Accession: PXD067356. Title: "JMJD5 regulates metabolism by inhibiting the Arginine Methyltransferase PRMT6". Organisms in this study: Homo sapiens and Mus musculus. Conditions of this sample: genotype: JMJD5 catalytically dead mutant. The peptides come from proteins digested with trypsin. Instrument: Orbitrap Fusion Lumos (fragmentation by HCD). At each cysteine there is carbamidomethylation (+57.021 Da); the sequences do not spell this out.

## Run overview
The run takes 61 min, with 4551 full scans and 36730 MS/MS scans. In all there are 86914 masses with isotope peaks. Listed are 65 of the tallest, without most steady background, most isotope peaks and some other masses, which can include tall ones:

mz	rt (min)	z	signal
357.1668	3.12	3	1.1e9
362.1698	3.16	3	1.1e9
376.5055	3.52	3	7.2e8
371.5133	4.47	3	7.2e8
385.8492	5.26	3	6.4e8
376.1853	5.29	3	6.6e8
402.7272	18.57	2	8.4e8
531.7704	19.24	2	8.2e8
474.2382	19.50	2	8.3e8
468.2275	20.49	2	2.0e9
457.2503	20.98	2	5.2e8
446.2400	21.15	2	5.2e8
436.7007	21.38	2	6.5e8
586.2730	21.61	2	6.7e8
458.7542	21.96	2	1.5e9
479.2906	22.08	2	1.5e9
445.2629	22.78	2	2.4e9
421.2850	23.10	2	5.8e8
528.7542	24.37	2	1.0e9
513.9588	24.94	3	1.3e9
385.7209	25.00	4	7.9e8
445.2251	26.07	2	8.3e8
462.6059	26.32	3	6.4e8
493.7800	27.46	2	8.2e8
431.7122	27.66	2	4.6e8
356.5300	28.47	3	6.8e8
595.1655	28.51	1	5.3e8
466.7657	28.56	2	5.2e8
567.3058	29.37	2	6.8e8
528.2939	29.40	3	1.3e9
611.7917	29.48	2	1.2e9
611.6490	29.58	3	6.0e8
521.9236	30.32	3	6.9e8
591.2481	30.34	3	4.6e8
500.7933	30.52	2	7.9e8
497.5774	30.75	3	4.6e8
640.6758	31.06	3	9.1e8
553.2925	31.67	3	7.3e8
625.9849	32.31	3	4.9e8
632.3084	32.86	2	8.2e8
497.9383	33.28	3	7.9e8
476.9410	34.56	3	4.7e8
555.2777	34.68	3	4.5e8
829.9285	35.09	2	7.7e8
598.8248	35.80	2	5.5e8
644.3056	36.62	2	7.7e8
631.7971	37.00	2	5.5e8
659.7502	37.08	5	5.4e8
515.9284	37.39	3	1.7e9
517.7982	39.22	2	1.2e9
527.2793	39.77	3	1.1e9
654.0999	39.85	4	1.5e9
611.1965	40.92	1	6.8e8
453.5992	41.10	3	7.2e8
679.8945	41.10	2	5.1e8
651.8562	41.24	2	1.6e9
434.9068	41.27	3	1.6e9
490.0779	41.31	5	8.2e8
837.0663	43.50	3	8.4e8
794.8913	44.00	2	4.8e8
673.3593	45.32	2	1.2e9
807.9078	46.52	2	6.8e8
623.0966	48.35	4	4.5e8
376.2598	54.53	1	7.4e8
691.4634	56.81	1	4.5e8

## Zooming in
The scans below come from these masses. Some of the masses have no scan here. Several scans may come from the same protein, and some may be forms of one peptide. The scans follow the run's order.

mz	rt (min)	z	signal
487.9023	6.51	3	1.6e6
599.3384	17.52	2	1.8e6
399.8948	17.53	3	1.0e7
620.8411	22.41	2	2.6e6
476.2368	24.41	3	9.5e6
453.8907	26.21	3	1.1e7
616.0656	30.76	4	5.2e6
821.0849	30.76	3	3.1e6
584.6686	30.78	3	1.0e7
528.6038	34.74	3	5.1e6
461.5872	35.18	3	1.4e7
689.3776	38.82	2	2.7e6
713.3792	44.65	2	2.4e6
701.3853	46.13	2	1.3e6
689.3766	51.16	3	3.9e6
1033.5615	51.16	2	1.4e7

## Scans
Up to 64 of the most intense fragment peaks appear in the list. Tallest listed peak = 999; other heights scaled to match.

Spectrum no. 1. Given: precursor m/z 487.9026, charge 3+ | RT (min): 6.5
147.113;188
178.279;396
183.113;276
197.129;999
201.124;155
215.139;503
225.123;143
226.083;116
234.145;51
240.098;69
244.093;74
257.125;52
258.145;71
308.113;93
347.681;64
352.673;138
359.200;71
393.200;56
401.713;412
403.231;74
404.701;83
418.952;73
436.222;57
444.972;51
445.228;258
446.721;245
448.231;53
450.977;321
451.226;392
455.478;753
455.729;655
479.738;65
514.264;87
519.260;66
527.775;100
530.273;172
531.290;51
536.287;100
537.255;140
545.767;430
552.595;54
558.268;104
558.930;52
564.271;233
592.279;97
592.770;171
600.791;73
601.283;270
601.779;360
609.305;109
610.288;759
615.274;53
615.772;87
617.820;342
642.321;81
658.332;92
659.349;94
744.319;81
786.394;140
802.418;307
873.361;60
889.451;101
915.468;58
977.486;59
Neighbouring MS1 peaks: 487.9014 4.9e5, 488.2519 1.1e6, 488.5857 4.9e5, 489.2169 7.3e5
Sequences that fit:
1. EIENSSPNRNSSK - 0.99
Peak labels: 147.113 (y1) | 215.139 (a2) | 225.123 (b2-H2O) | 234.145 (y2) | 393.200 (y7-NH3++) | 401.713 (y7++) | 436.222 (y8-H2O++) | 445.228 (y8++) | 479.738 (y9-H2O++) | 537.255 (y10-NH3++) | 545.767 (y10++) | 601.283 (y11-H2O++) | 601.779 (y11-NH3++) | 610.288 (y11++) | 802.418 (y7) | 889.451 (y8)

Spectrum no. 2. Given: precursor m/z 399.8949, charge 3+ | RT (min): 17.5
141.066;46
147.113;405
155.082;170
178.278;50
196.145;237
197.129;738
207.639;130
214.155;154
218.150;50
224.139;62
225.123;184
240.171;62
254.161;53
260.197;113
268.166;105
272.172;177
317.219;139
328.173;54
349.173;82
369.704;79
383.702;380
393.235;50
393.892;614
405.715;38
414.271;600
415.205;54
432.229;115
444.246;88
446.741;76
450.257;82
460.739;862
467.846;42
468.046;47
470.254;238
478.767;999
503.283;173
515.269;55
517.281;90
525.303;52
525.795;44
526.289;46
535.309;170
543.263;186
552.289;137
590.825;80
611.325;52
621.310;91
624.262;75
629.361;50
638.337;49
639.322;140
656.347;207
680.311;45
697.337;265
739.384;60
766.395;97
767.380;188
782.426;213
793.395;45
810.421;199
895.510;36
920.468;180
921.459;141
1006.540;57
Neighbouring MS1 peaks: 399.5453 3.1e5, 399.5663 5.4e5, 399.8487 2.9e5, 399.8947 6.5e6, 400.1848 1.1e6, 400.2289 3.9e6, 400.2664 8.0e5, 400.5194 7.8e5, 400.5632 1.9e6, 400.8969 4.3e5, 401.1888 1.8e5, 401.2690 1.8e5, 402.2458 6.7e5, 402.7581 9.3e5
Sequences that fit:
1. QLGNRSQPGIK - 0.99
Peak labels: 147.113 (y1) | 155.082 (internal PG) | 207.639 (y4++) | 214.155 (a2) | 224.139 (b2-H2O) | 225.123 (b2-NH3) | 260.197 (y2) | 268.166 (internal PGI) | 317.219 (y3) | 328.173 (internal GNR) | 383.702 (b7-H2O++) | 393.235 (y7++) | 393.892 (precursor-H2O+++) | 414.271 (y4) | 415.205 (internal GNRS) | 432.229 (b8-H2O++) | 450.257 (y8++) | 460.739 (b9-H2O++) | 470.254 (y9-NH3++) | 478.767 (y9++) | 517.281 (b10-H2O++) | 525.303 (y5-NH3) | 526.289 (b10++) | 535.309 (y10++) | 552.289 (b5-NH3) | 629.361 (y6) | 638.337 (b6-H2O) | 639.322 (b6-NH3) | 656.347 (b6) | 766.395 (b7-H2O) | 767.380 (b7-NH3) | 920.468 (b9-H2O) | 921.459 (b9-NH3)

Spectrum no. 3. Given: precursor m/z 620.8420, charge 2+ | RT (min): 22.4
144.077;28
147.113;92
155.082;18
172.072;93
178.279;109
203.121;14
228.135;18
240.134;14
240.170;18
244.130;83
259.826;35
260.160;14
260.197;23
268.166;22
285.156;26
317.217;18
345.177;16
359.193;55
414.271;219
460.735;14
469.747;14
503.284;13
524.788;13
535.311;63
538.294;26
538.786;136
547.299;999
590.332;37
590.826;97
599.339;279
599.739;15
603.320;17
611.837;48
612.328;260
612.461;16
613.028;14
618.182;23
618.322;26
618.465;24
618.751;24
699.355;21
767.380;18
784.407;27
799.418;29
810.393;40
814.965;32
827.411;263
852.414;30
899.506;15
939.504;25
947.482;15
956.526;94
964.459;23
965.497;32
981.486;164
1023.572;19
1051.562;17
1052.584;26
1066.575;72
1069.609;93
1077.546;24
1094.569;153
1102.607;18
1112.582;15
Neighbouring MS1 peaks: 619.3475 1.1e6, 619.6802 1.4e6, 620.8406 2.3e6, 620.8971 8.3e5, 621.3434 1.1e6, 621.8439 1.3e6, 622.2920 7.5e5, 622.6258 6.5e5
Against scan 2, the neutral mass is about 43.01 Da heavier. The peaks in common include that scan's y1, y2, y3, y4 and y10++. Moved by the same mass: that scan's b6 to 699.355.
Sequences that fit:
1. [+43.0058]-QLGNRSQPGIK - 0.90
Peak labels: 144.077 (a1) | 147.113 (y1) | 155.082 (internal PG) | 172.072 (b1) | 260.197 (y2) | 268.166 (internal PGI) | 285.156 (b2) | 317.217 (y3) | 414.271 (y4) | 535.311 (y10++) | 538.786 (b10-H2O++) | 611.837 (precursor-H2O++) | 699.355 (b6) | 799.418 (a7) | 810.393 (b7-NH3) | 827.411 (b7) | 899.506 (y8) | 939.504 (y9-NH3) | 956.526 (y9) | 964.459 (b9-NH3) | 981.486 (b9) | 1052.584 (y10-NH3) | 1066.575 (a10) | 1069.609 (y10) | 1077.546 (b10-NH3) | 1094.569 (b10)

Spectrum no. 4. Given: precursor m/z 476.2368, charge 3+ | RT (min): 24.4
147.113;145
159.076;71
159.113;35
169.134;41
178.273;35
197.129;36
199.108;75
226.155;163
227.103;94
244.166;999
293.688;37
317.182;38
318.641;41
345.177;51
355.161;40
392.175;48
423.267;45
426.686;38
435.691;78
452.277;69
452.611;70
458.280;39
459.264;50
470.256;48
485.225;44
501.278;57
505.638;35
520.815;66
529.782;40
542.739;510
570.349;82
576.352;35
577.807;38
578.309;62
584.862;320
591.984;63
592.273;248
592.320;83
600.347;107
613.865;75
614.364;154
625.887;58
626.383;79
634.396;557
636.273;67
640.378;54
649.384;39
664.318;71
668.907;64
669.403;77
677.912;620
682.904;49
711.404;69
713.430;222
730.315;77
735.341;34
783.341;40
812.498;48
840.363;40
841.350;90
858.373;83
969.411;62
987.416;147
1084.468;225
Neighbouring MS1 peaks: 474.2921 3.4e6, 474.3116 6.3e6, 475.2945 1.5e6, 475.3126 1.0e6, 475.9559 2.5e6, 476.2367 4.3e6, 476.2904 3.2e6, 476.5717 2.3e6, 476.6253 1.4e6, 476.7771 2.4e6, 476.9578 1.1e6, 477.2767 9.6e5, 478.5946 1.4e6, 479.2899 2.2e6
Sequences that fit:
1. VPEQGSHFSVDPK - 0.99
Peak labels: 147.113 (y1) | 169.134 (a2) | 197.129 (b2) | 226.155 (y2-H2O) | 244.166 (y2) | 355.161 (internal PEQ) | 485.225 (b9++) | 592.273 (b11++) | 636.273 (internal PEQGSH) | 664.318 (y12++) | 735.341 (b7)

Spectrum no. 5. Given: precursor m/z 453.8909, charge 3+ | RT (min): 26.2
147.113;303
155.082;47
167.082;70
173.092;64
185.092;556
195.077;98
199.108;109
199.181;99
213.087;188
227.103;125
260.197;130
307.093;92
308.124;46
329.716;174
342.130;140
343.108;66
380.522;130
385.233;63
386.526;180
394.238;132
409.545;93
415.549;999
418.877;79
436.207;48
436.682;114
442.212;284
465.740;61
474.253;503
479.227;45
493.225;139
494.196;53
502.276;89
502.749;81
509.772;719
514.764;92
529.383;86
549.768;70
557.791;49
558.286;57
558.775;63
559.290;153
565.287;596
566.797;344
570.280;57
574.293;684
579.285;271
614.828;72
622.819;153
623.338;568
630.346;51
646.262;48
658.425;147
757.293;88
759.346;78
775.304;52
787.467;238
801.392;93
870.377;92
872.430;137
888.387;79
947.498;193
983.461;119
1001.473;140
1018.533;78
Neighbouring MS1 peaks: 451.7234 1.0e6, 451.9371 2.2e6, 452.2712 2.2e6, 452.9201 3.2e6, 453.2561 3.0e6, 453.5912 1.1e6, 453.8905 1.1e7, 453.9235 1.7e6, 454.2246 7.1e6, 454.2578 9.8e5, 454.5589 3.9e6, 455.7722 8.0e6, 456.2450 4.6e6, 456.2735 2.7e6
Sequences that fit:
1. DPEACEERILK - 0.99
Peak labels: 147.113 (y1) | 185.092 (a2) | 195.077 (b2-H2O) | 199.108 (internal PE-CO) | 213.087 (b2) | 227.103 (internal PE) | 260.197 (y2) | 329.716 (y5++) | 342.130 (b3) | 385.233 (y6-H2O++) | 394.238 (y6++) | 415.549 (y10+++) | 465.740 (y7-NH3++) | 474.253 (y7++) | 494.196 (b8++) | 509.772 (y8++) | 529.383 (y4) | 565.287 (y9-H2O++) | 574.293 (y9++) | 622.819 (y10++) | 658.425 (y5) | 787.467 (y6) | 947.498 (y7) | 1018.533 (y8)

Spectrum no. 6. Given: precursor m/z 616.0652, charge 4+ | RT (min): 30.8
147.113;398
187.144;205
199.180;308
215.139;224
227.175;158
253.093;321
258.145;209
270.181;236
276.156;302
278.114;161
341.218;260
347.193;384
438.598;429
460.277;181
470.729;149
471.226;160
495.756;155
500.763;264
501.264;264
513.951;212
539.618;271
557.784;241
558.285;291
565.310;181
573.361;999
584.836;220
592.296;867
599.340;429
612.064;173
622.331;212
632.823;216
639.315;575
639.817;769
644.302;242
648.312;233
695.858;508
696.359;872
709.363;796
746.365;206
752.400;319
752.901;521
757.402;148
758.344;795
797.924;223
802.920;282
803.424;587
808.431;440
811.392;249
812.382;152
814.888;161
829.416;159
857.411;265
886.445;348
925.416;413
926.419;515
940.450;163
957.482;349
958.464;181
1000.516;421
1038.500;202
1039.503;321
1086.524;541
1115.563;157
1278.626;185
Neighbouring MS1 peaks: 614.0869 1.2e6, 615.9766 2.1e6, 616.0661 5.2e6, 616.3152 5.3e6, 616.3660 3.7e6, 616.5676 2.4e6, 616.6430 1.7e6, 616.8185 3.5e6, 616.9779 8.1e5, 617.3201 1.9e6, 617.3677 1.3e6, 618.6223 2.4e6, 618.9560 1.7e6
Sequences that fit:
1. ERTQENVTLIYNPSDRGINNK - 0.99
Peak labels: 147.113 (y1) | 470.729 (b8-H2O++) | 471.226 (b8-H2O++ 13C) | 500.763 (y9++) | 501.264 (y9++ 13C) | 557.784 (y10++) | 558.285 (y10++ 13C) | 639.315 (y11++) | 639.817 (y11++ 13C) | 644.302 (b5) | 695.858 (y12++) | 696.359 (b18+++) | 752.400 (y13++) | 752.901 (y13++ 13C) | 758.344 (b6) | 802.920 (y14++) | 829.416 (a7) | 857.411 (b7) | 886.445 (y8-NH3) | 940.450 (b8-H2O) | 958.464 (b8) | 1000.516 (y9)
Likely interfering peptide: DHPALNYNIVSGPPSHK (3+, m/z 615.98): 253.093 (b2) | 565.310 (y5) | 622.331 (y6) | 648.312 (b6) | 709.363 (y7) | 808.431 (y8) | 925.416 (b8) | 1038.500 (b9)

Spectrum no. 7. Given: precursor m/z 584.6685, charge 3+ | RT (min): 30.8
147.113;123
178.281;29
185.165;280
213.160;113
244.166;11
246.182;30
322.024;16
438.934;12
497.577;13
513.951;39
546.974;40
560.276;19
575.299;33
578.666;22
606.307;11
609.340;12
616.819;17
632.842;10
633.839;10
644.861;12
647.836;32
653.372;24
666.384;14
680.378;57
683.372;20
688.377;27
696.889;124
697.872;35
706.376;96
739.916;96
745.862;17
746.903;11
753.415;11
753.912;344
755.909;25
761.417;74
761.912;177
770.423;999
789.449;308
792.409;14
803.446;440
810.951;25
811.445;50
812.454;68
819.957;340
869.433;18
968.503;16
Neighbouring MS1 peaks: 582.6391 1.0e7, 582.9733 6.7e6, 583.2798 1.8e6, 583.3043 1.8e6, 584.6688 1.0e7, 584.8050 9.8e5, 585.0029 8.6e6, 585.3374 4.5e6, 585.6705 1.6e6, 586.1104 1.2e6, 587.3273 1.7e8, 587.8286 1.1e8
Sequences that fit:
1. IVFSVRNTGSRAAFVK - 0.99
Peak labels: 147.113 (y1) | 185.165 (a2) | 213.160 (b2) | 246.182 (y2) | 513.951 (y14+++) | 546.974 (y15+++) | 578.666 (precursor-H2O+++) | 609.340 (b11++) | 644.861 (b12++) | 653.372 (y12++) | 680.378 (b13++) | 688.377 (y13-NH3++) | 696.889 (y13++) | 753.912 (b14++) | 761.912 (y14-NH3++) | 770.423 (y14++) | 803.446 (b15++) | 810.951 (y15-H2O++) | 811.445 (y15-NH3++) | 819.957 (y15++)

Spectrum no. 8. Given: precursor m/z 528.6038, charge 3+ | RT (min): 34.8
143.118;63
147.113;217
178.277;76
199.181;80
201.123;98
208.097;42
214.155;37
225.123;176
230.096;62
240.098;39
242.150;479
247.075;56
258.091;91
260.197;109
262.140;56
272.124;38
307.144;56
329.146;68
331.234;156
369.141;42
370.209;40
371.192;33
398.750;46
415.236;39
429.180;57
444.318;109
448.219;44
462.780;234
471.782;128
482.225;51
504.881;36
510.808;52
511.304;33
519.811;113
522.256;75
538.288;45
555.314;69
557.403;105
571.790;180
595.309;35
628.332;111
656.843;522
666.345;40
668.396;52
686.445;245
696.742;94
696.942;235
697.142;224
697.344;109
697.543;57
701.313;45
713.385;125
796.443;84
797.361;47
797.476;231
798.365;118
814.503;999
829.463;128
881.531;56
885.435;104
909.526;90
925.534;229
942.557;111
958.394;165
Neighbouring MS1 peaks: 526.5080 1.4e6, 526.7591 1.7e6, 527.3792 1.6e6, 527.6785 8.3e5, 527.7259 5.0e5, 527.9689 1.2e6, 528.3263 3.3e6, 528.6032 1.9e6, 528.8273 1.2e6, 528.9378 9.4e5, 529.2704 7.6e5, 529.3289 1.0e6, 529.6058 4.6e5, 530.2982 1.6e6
Sequences that fit:
1. [+43.0058]-DLGLVLRDQSHCK - 0.85
Peak labels: 147.113 (y1) | 272.124 (b2) | 307.144 (y2) | 329.146 (b3) | 522.256 (y8++) | 571.790 (y9++) | 628.332 (y10++) | 656.843 (y11++) | 713.385 (y12++)

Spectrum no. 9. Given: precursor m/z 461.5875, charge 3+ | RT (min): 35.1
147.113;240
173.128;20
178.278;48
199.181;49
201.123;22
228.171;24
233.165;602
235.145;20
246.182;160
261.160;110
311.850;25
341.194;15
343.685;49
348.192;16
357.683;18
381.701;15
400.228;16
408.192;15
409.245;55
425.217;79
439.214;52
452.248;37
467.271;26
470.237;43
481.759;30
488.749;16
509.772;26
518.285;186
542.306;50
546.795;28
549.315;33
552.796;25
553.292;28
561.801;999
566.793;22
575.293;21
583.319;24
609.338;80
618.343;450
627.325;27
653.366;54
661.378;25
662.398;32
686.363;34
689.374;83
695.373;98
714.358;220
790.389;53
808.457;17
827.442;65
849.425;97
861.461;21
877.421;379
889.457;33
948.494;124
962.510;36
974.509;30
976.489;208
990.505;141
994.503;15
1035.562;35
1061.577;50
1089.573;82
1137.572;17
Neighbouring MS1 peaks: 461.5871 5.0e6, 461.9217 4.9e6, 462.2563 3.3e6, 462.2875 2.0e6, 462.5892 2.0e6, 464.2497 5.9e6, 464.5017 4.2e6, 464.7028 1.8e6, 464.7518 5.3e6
Sequences that fit:
1. FLSPREPFYVK - 0.99
Peak labels: 147.113 (y1) | 173.128 (internal LS-CO) | 201.123 (internal LS) | 228.171 (y2-H2O) | 233.165 (a2) | 246.182 (y2) | 261.160 (b2) | 341.194 (internal SPR) | 348.192 (b3) | 408.192 (internal PFY) | 409.245 (y3) | 470.237 (internal SPRE) | 509.772 (y8-NH3++) | 518.285 (y8++) | 552.796 (y9-H2O++) | 553.292 (y9-NH3++) | 561.801 (y9++) | 609.338 (y10-H2O++) | 618.343 (y10++) | 627.325 (internal PREPF) | 653.366 (y5) | 790.389 (internal PREPFY) | 827.442 (b7) | 974.509 (b8) | 1035.562 (y8) | 1137.572 (b9)

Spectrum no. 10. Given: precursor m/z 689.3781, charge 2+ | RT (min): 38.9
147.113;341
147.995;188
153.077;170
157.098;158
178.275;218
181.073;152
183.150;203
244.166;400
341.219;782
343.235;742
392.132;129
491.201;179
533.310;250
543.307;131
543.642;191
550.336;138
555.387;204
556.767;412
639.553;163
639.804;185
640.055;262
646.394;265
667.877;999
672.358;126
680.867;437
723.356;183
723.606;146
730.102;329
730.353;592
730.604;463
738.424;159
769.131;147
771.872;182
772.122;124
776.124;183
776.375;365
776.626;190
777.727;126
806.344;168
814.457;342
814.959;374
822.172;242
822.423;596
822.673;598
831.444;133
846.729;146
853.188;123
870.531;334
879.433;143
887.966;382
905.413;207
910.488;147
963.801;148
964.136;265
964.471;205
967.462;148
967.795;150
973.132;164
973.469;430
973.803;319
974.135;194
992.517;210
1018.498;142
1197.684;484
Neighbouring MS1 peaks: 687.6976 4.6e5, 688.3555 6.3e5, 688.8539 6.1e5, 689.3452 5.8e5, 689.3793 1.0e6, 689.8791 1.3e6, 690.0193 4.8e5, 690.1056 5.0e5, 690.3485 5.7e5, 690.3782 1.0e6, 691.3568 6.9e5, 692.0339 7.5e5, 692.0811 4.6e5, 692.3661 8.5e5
Sequences that fit:
1. [+43.0058]-HGGNVSLDVLPVK - 0.40
Peak labels: 147.113 (y1) | 153.077 (a1) | 181.073 (b1) | 343.235 (y3) | 392.132 (b4-NH3) | 491.201 (b5-NH3) | 555.387 (y5) | 680.867 (precursor-NH3++) | 806.344 (b8-NH3) | 870.531 (y8) | 905.413 (b9-NH3) | 1018.498 (b10-NH3) | 1197.684 (y12)

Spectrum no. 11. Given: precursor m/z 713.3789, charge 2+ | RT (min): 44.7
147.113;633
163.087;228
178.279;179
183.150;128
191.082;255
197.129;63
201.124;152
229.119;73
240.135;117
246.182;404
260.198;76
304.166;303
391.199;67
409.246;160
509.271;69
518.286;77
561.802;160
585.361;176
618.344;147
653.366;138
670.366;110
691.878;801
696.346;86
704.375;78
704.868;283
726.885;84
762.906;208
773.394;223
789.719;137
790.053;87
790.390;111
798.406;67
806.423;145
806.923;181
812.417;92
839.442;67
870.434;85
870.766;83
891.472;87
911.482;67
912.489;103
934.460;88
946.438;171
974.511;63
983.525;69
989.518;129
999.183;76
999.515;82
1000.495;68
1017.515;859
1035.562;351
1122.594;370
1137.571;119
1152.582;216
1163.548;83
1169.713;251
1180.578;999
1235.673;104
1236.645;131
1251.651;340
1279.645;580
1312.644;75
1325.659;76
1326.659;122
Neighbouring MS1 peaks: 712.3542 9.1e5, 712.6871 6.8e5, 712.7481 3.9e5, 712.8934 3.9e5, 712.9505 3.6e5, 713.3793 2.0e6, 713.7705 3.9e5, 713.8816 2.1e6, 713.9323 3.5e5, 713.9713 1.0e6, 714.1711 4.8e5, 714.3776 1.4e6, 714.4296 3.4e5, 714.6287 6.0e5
Against scan 9, this peptide measures about 43.00 Da heavier. Shared peaks include that scan's y1, y2, y3, y5, y8, y8++, y9++ and y10++. Shifted by that mass: that scan's b2 to 304.166, b3 to 391.199, b8 to 1017.515, b9 to 1180.578.
Sequences that fit:
1. [+43.0058]-FLSPREPFYVK - 0.85
Peak labels: 147.113 (y1) | 163.087 (a1) | 191.082 (b1) | 201.124 (internal LS) | 246.182 (y2) | 304.166 (b2) | 391.199 (b3) | 409.246 (y3) | 518.286 (y8++) | 561.802 (y9++) | 618.344 (y10++) | 653.366 (y5) | 704.375 (precursor-H2O++) | 704.868 (precursor-NH3++) | 773.394 (b6) | 790.390 (internal PREPFY) | 989.518 (a8) | 999.515 (b8-H2O) | 1000.495 (b8-NH3) | 1017.515 (b8) | 1035.562 (y8) | 1122.594 (y9) | 1152.582 (a9) | 1163.548 (b9-NH3) | 1180.578 (b9) | 1235.673 (y10) | 1251.651 (a10) | 1279.645 (b10)

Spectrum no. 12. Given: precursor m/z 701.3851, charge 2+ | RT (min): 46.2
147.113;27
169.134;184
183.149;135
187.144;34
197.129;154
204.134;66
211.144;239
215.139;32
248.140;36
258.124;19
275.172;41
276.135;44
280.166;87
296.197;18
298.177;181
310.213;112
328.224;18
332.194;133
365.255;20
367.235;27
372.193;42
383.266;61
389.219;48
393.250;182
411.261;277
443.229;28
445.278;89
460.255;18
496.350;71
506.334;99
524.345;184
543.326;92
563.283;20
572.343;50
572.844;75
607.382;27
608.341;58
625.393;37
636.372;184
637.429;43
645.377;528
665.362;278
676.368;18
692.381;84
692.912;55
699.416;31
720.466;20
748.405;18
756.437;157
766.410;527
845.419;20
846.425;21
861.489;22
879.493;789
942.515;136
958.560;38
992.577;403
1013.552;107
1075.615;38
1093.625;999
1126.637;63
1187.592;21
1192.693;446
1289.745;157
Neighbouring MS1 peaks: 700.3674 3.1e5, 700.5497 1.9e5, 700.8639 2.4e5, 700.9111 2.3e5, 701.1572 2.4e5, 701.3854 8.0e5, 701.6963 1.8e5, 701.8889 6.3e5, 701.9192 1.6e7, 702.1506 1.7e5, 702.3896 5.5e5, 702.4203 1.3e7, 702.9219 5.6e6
Sequences that fit:
1. QFLAWGGVPLGRT - 0.90
Peak labels: 248.140 (a2) | 258.124 (b2-H2O) | 276.135 (b2) | 372.193 (b3-NH3) | 389.219 (b3) | 443.229 (b4-NH3) | 460.255 (b4) | 543.326 (y5) | 692.381 (precursor-H2O++) | 699.416 (y7) | 756.437 (y8) | 942.515 (y9) | 1013.552 (y10) | 1126.637 (y11)

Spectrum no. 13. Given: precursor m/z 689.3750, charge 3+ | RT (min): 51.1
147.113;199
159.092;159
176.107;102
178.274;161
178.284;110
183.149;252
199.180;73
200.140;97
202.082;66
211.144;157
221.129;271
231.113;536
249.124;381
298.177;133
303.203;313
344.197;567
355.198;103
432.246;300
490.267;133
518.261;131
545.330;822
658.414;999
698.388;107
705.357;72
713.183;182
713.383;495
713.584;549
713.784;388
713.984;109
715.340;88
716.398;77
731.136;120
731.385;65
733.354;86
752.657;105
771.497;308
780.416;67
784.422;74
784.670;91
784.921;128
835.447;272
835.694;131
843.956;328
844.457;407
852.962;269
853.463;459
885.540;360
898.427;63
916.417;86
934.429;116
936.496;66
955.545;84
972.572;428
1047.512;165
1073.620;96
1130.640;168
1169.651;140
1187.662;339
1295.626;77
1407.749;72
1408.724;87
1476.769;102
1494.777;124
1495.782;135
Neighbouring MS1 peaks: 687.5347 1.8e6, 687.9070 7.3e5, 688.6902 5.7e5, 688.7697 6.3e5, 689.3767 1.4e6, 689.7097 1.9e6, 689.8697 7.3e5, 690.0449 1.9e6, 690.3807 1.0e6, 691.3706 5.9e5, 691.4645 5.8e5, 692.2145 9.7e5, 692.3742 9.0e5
Sequences that fit:
1. FTIPLSGYGGTSNLILEGVK - 0.99
Peak labels: 147.113 (y1) | 183.149 (internal IP-CO) | 202.082 (internal SN) | 211.144 (internal IP) | 221.129 (a2) | 231.113 (b2-H2O) | 249.124 (b2) | 298.177 (internal PLS) | 303.203 (y3) | 344.197 (b3-H2O) | 355.198 (internal PLSG) | 432.246 (y4) | 518.261 (internal PLSGY) | 545.330 (y5) | 658.414 (y6) | 698.388 (b7-H2O) | 716.398 (b7) | 771.497 (y7) | 843.956 (y17-H2O++) | 844.457 (y17-H2O++ 13C) | 852.962 (y17++) | 853.463 (y17++ 13C) | 885.540 (y8) | 955.545 (y9-NH3) | 972.572 (y9) | 1073.620 (y10) | 1130.640 (y11) | 1169.651 (y12-H2O) | 1187.662 (y12) | 1295.626 (b13) | 1407.749 (y14) | 1476.769 (y15-H2O) | 1494.777 (y15) | 1495.782 (y15 13C)

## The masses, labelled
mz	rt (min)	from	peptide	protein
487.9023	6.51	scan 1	EIENSSPNRNSSK	TUT4
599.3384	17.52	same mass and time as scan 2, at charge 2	QLGNRSQPGIK	CEP192
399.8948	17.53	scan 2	QLGNRSQPGIK	CEP192
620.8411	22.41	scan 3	[+43.0058]-QLGNRSQPGIK	CEP192
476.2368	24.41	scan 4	VPEQGSHFSVDPK	CEP192
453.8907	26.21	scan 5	DPEACEERILK	CEP192
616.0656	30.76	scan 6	ERTQENVTLIYNPSDRGINNK	CEP192
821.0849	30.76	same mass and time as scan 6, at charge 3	ERTQENVTLIYNPSDRGINNK	CEP192
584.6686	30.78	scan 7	IVFSVRNTGSRAAFVK	CEP192
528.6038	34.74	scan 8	[+43.0058]-DLGLVLRDQSHCK	TUT4
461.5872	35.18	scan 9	FLSPREPFYVK	CEP192
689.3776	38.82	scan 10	[+43.0058]-HGGNVSLDVLPVK (only a guess)	CEP192, if the peptide is right
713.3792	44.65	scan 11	[+43.0058]-FLSPREPFYVK	CEP192
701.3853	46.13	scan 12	QFLAWGGVPLGRT	CEP192
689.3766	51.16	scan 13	FTIPLSGYGGTSNLILEGVK	CEP192
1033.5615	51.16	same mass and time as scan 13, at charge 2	FTIPLSGYGGTSNLILEGVK	CEP192

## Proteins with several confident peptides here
- Scans 1 and 8: 2 peptides of Terminal uridylyltransferase 4 (TUT4, Q5TAX3). These scans cover residues 44-56 and 85-97 of its 1644 residues.
- Scans 2, 3, 4, 5, 6, 7, 9, 11, 12 and 13: 8 peptides of Centrosomal protein of 192 kDa (CEP192, Q8TEP8). These scans cover residues 1686-1698, 1718-1728, 1770-1782, 1860-1890, 1911-1926, 1955-1975 and 2475-2485 of its 2537 residues. Scan 10 may belong here too.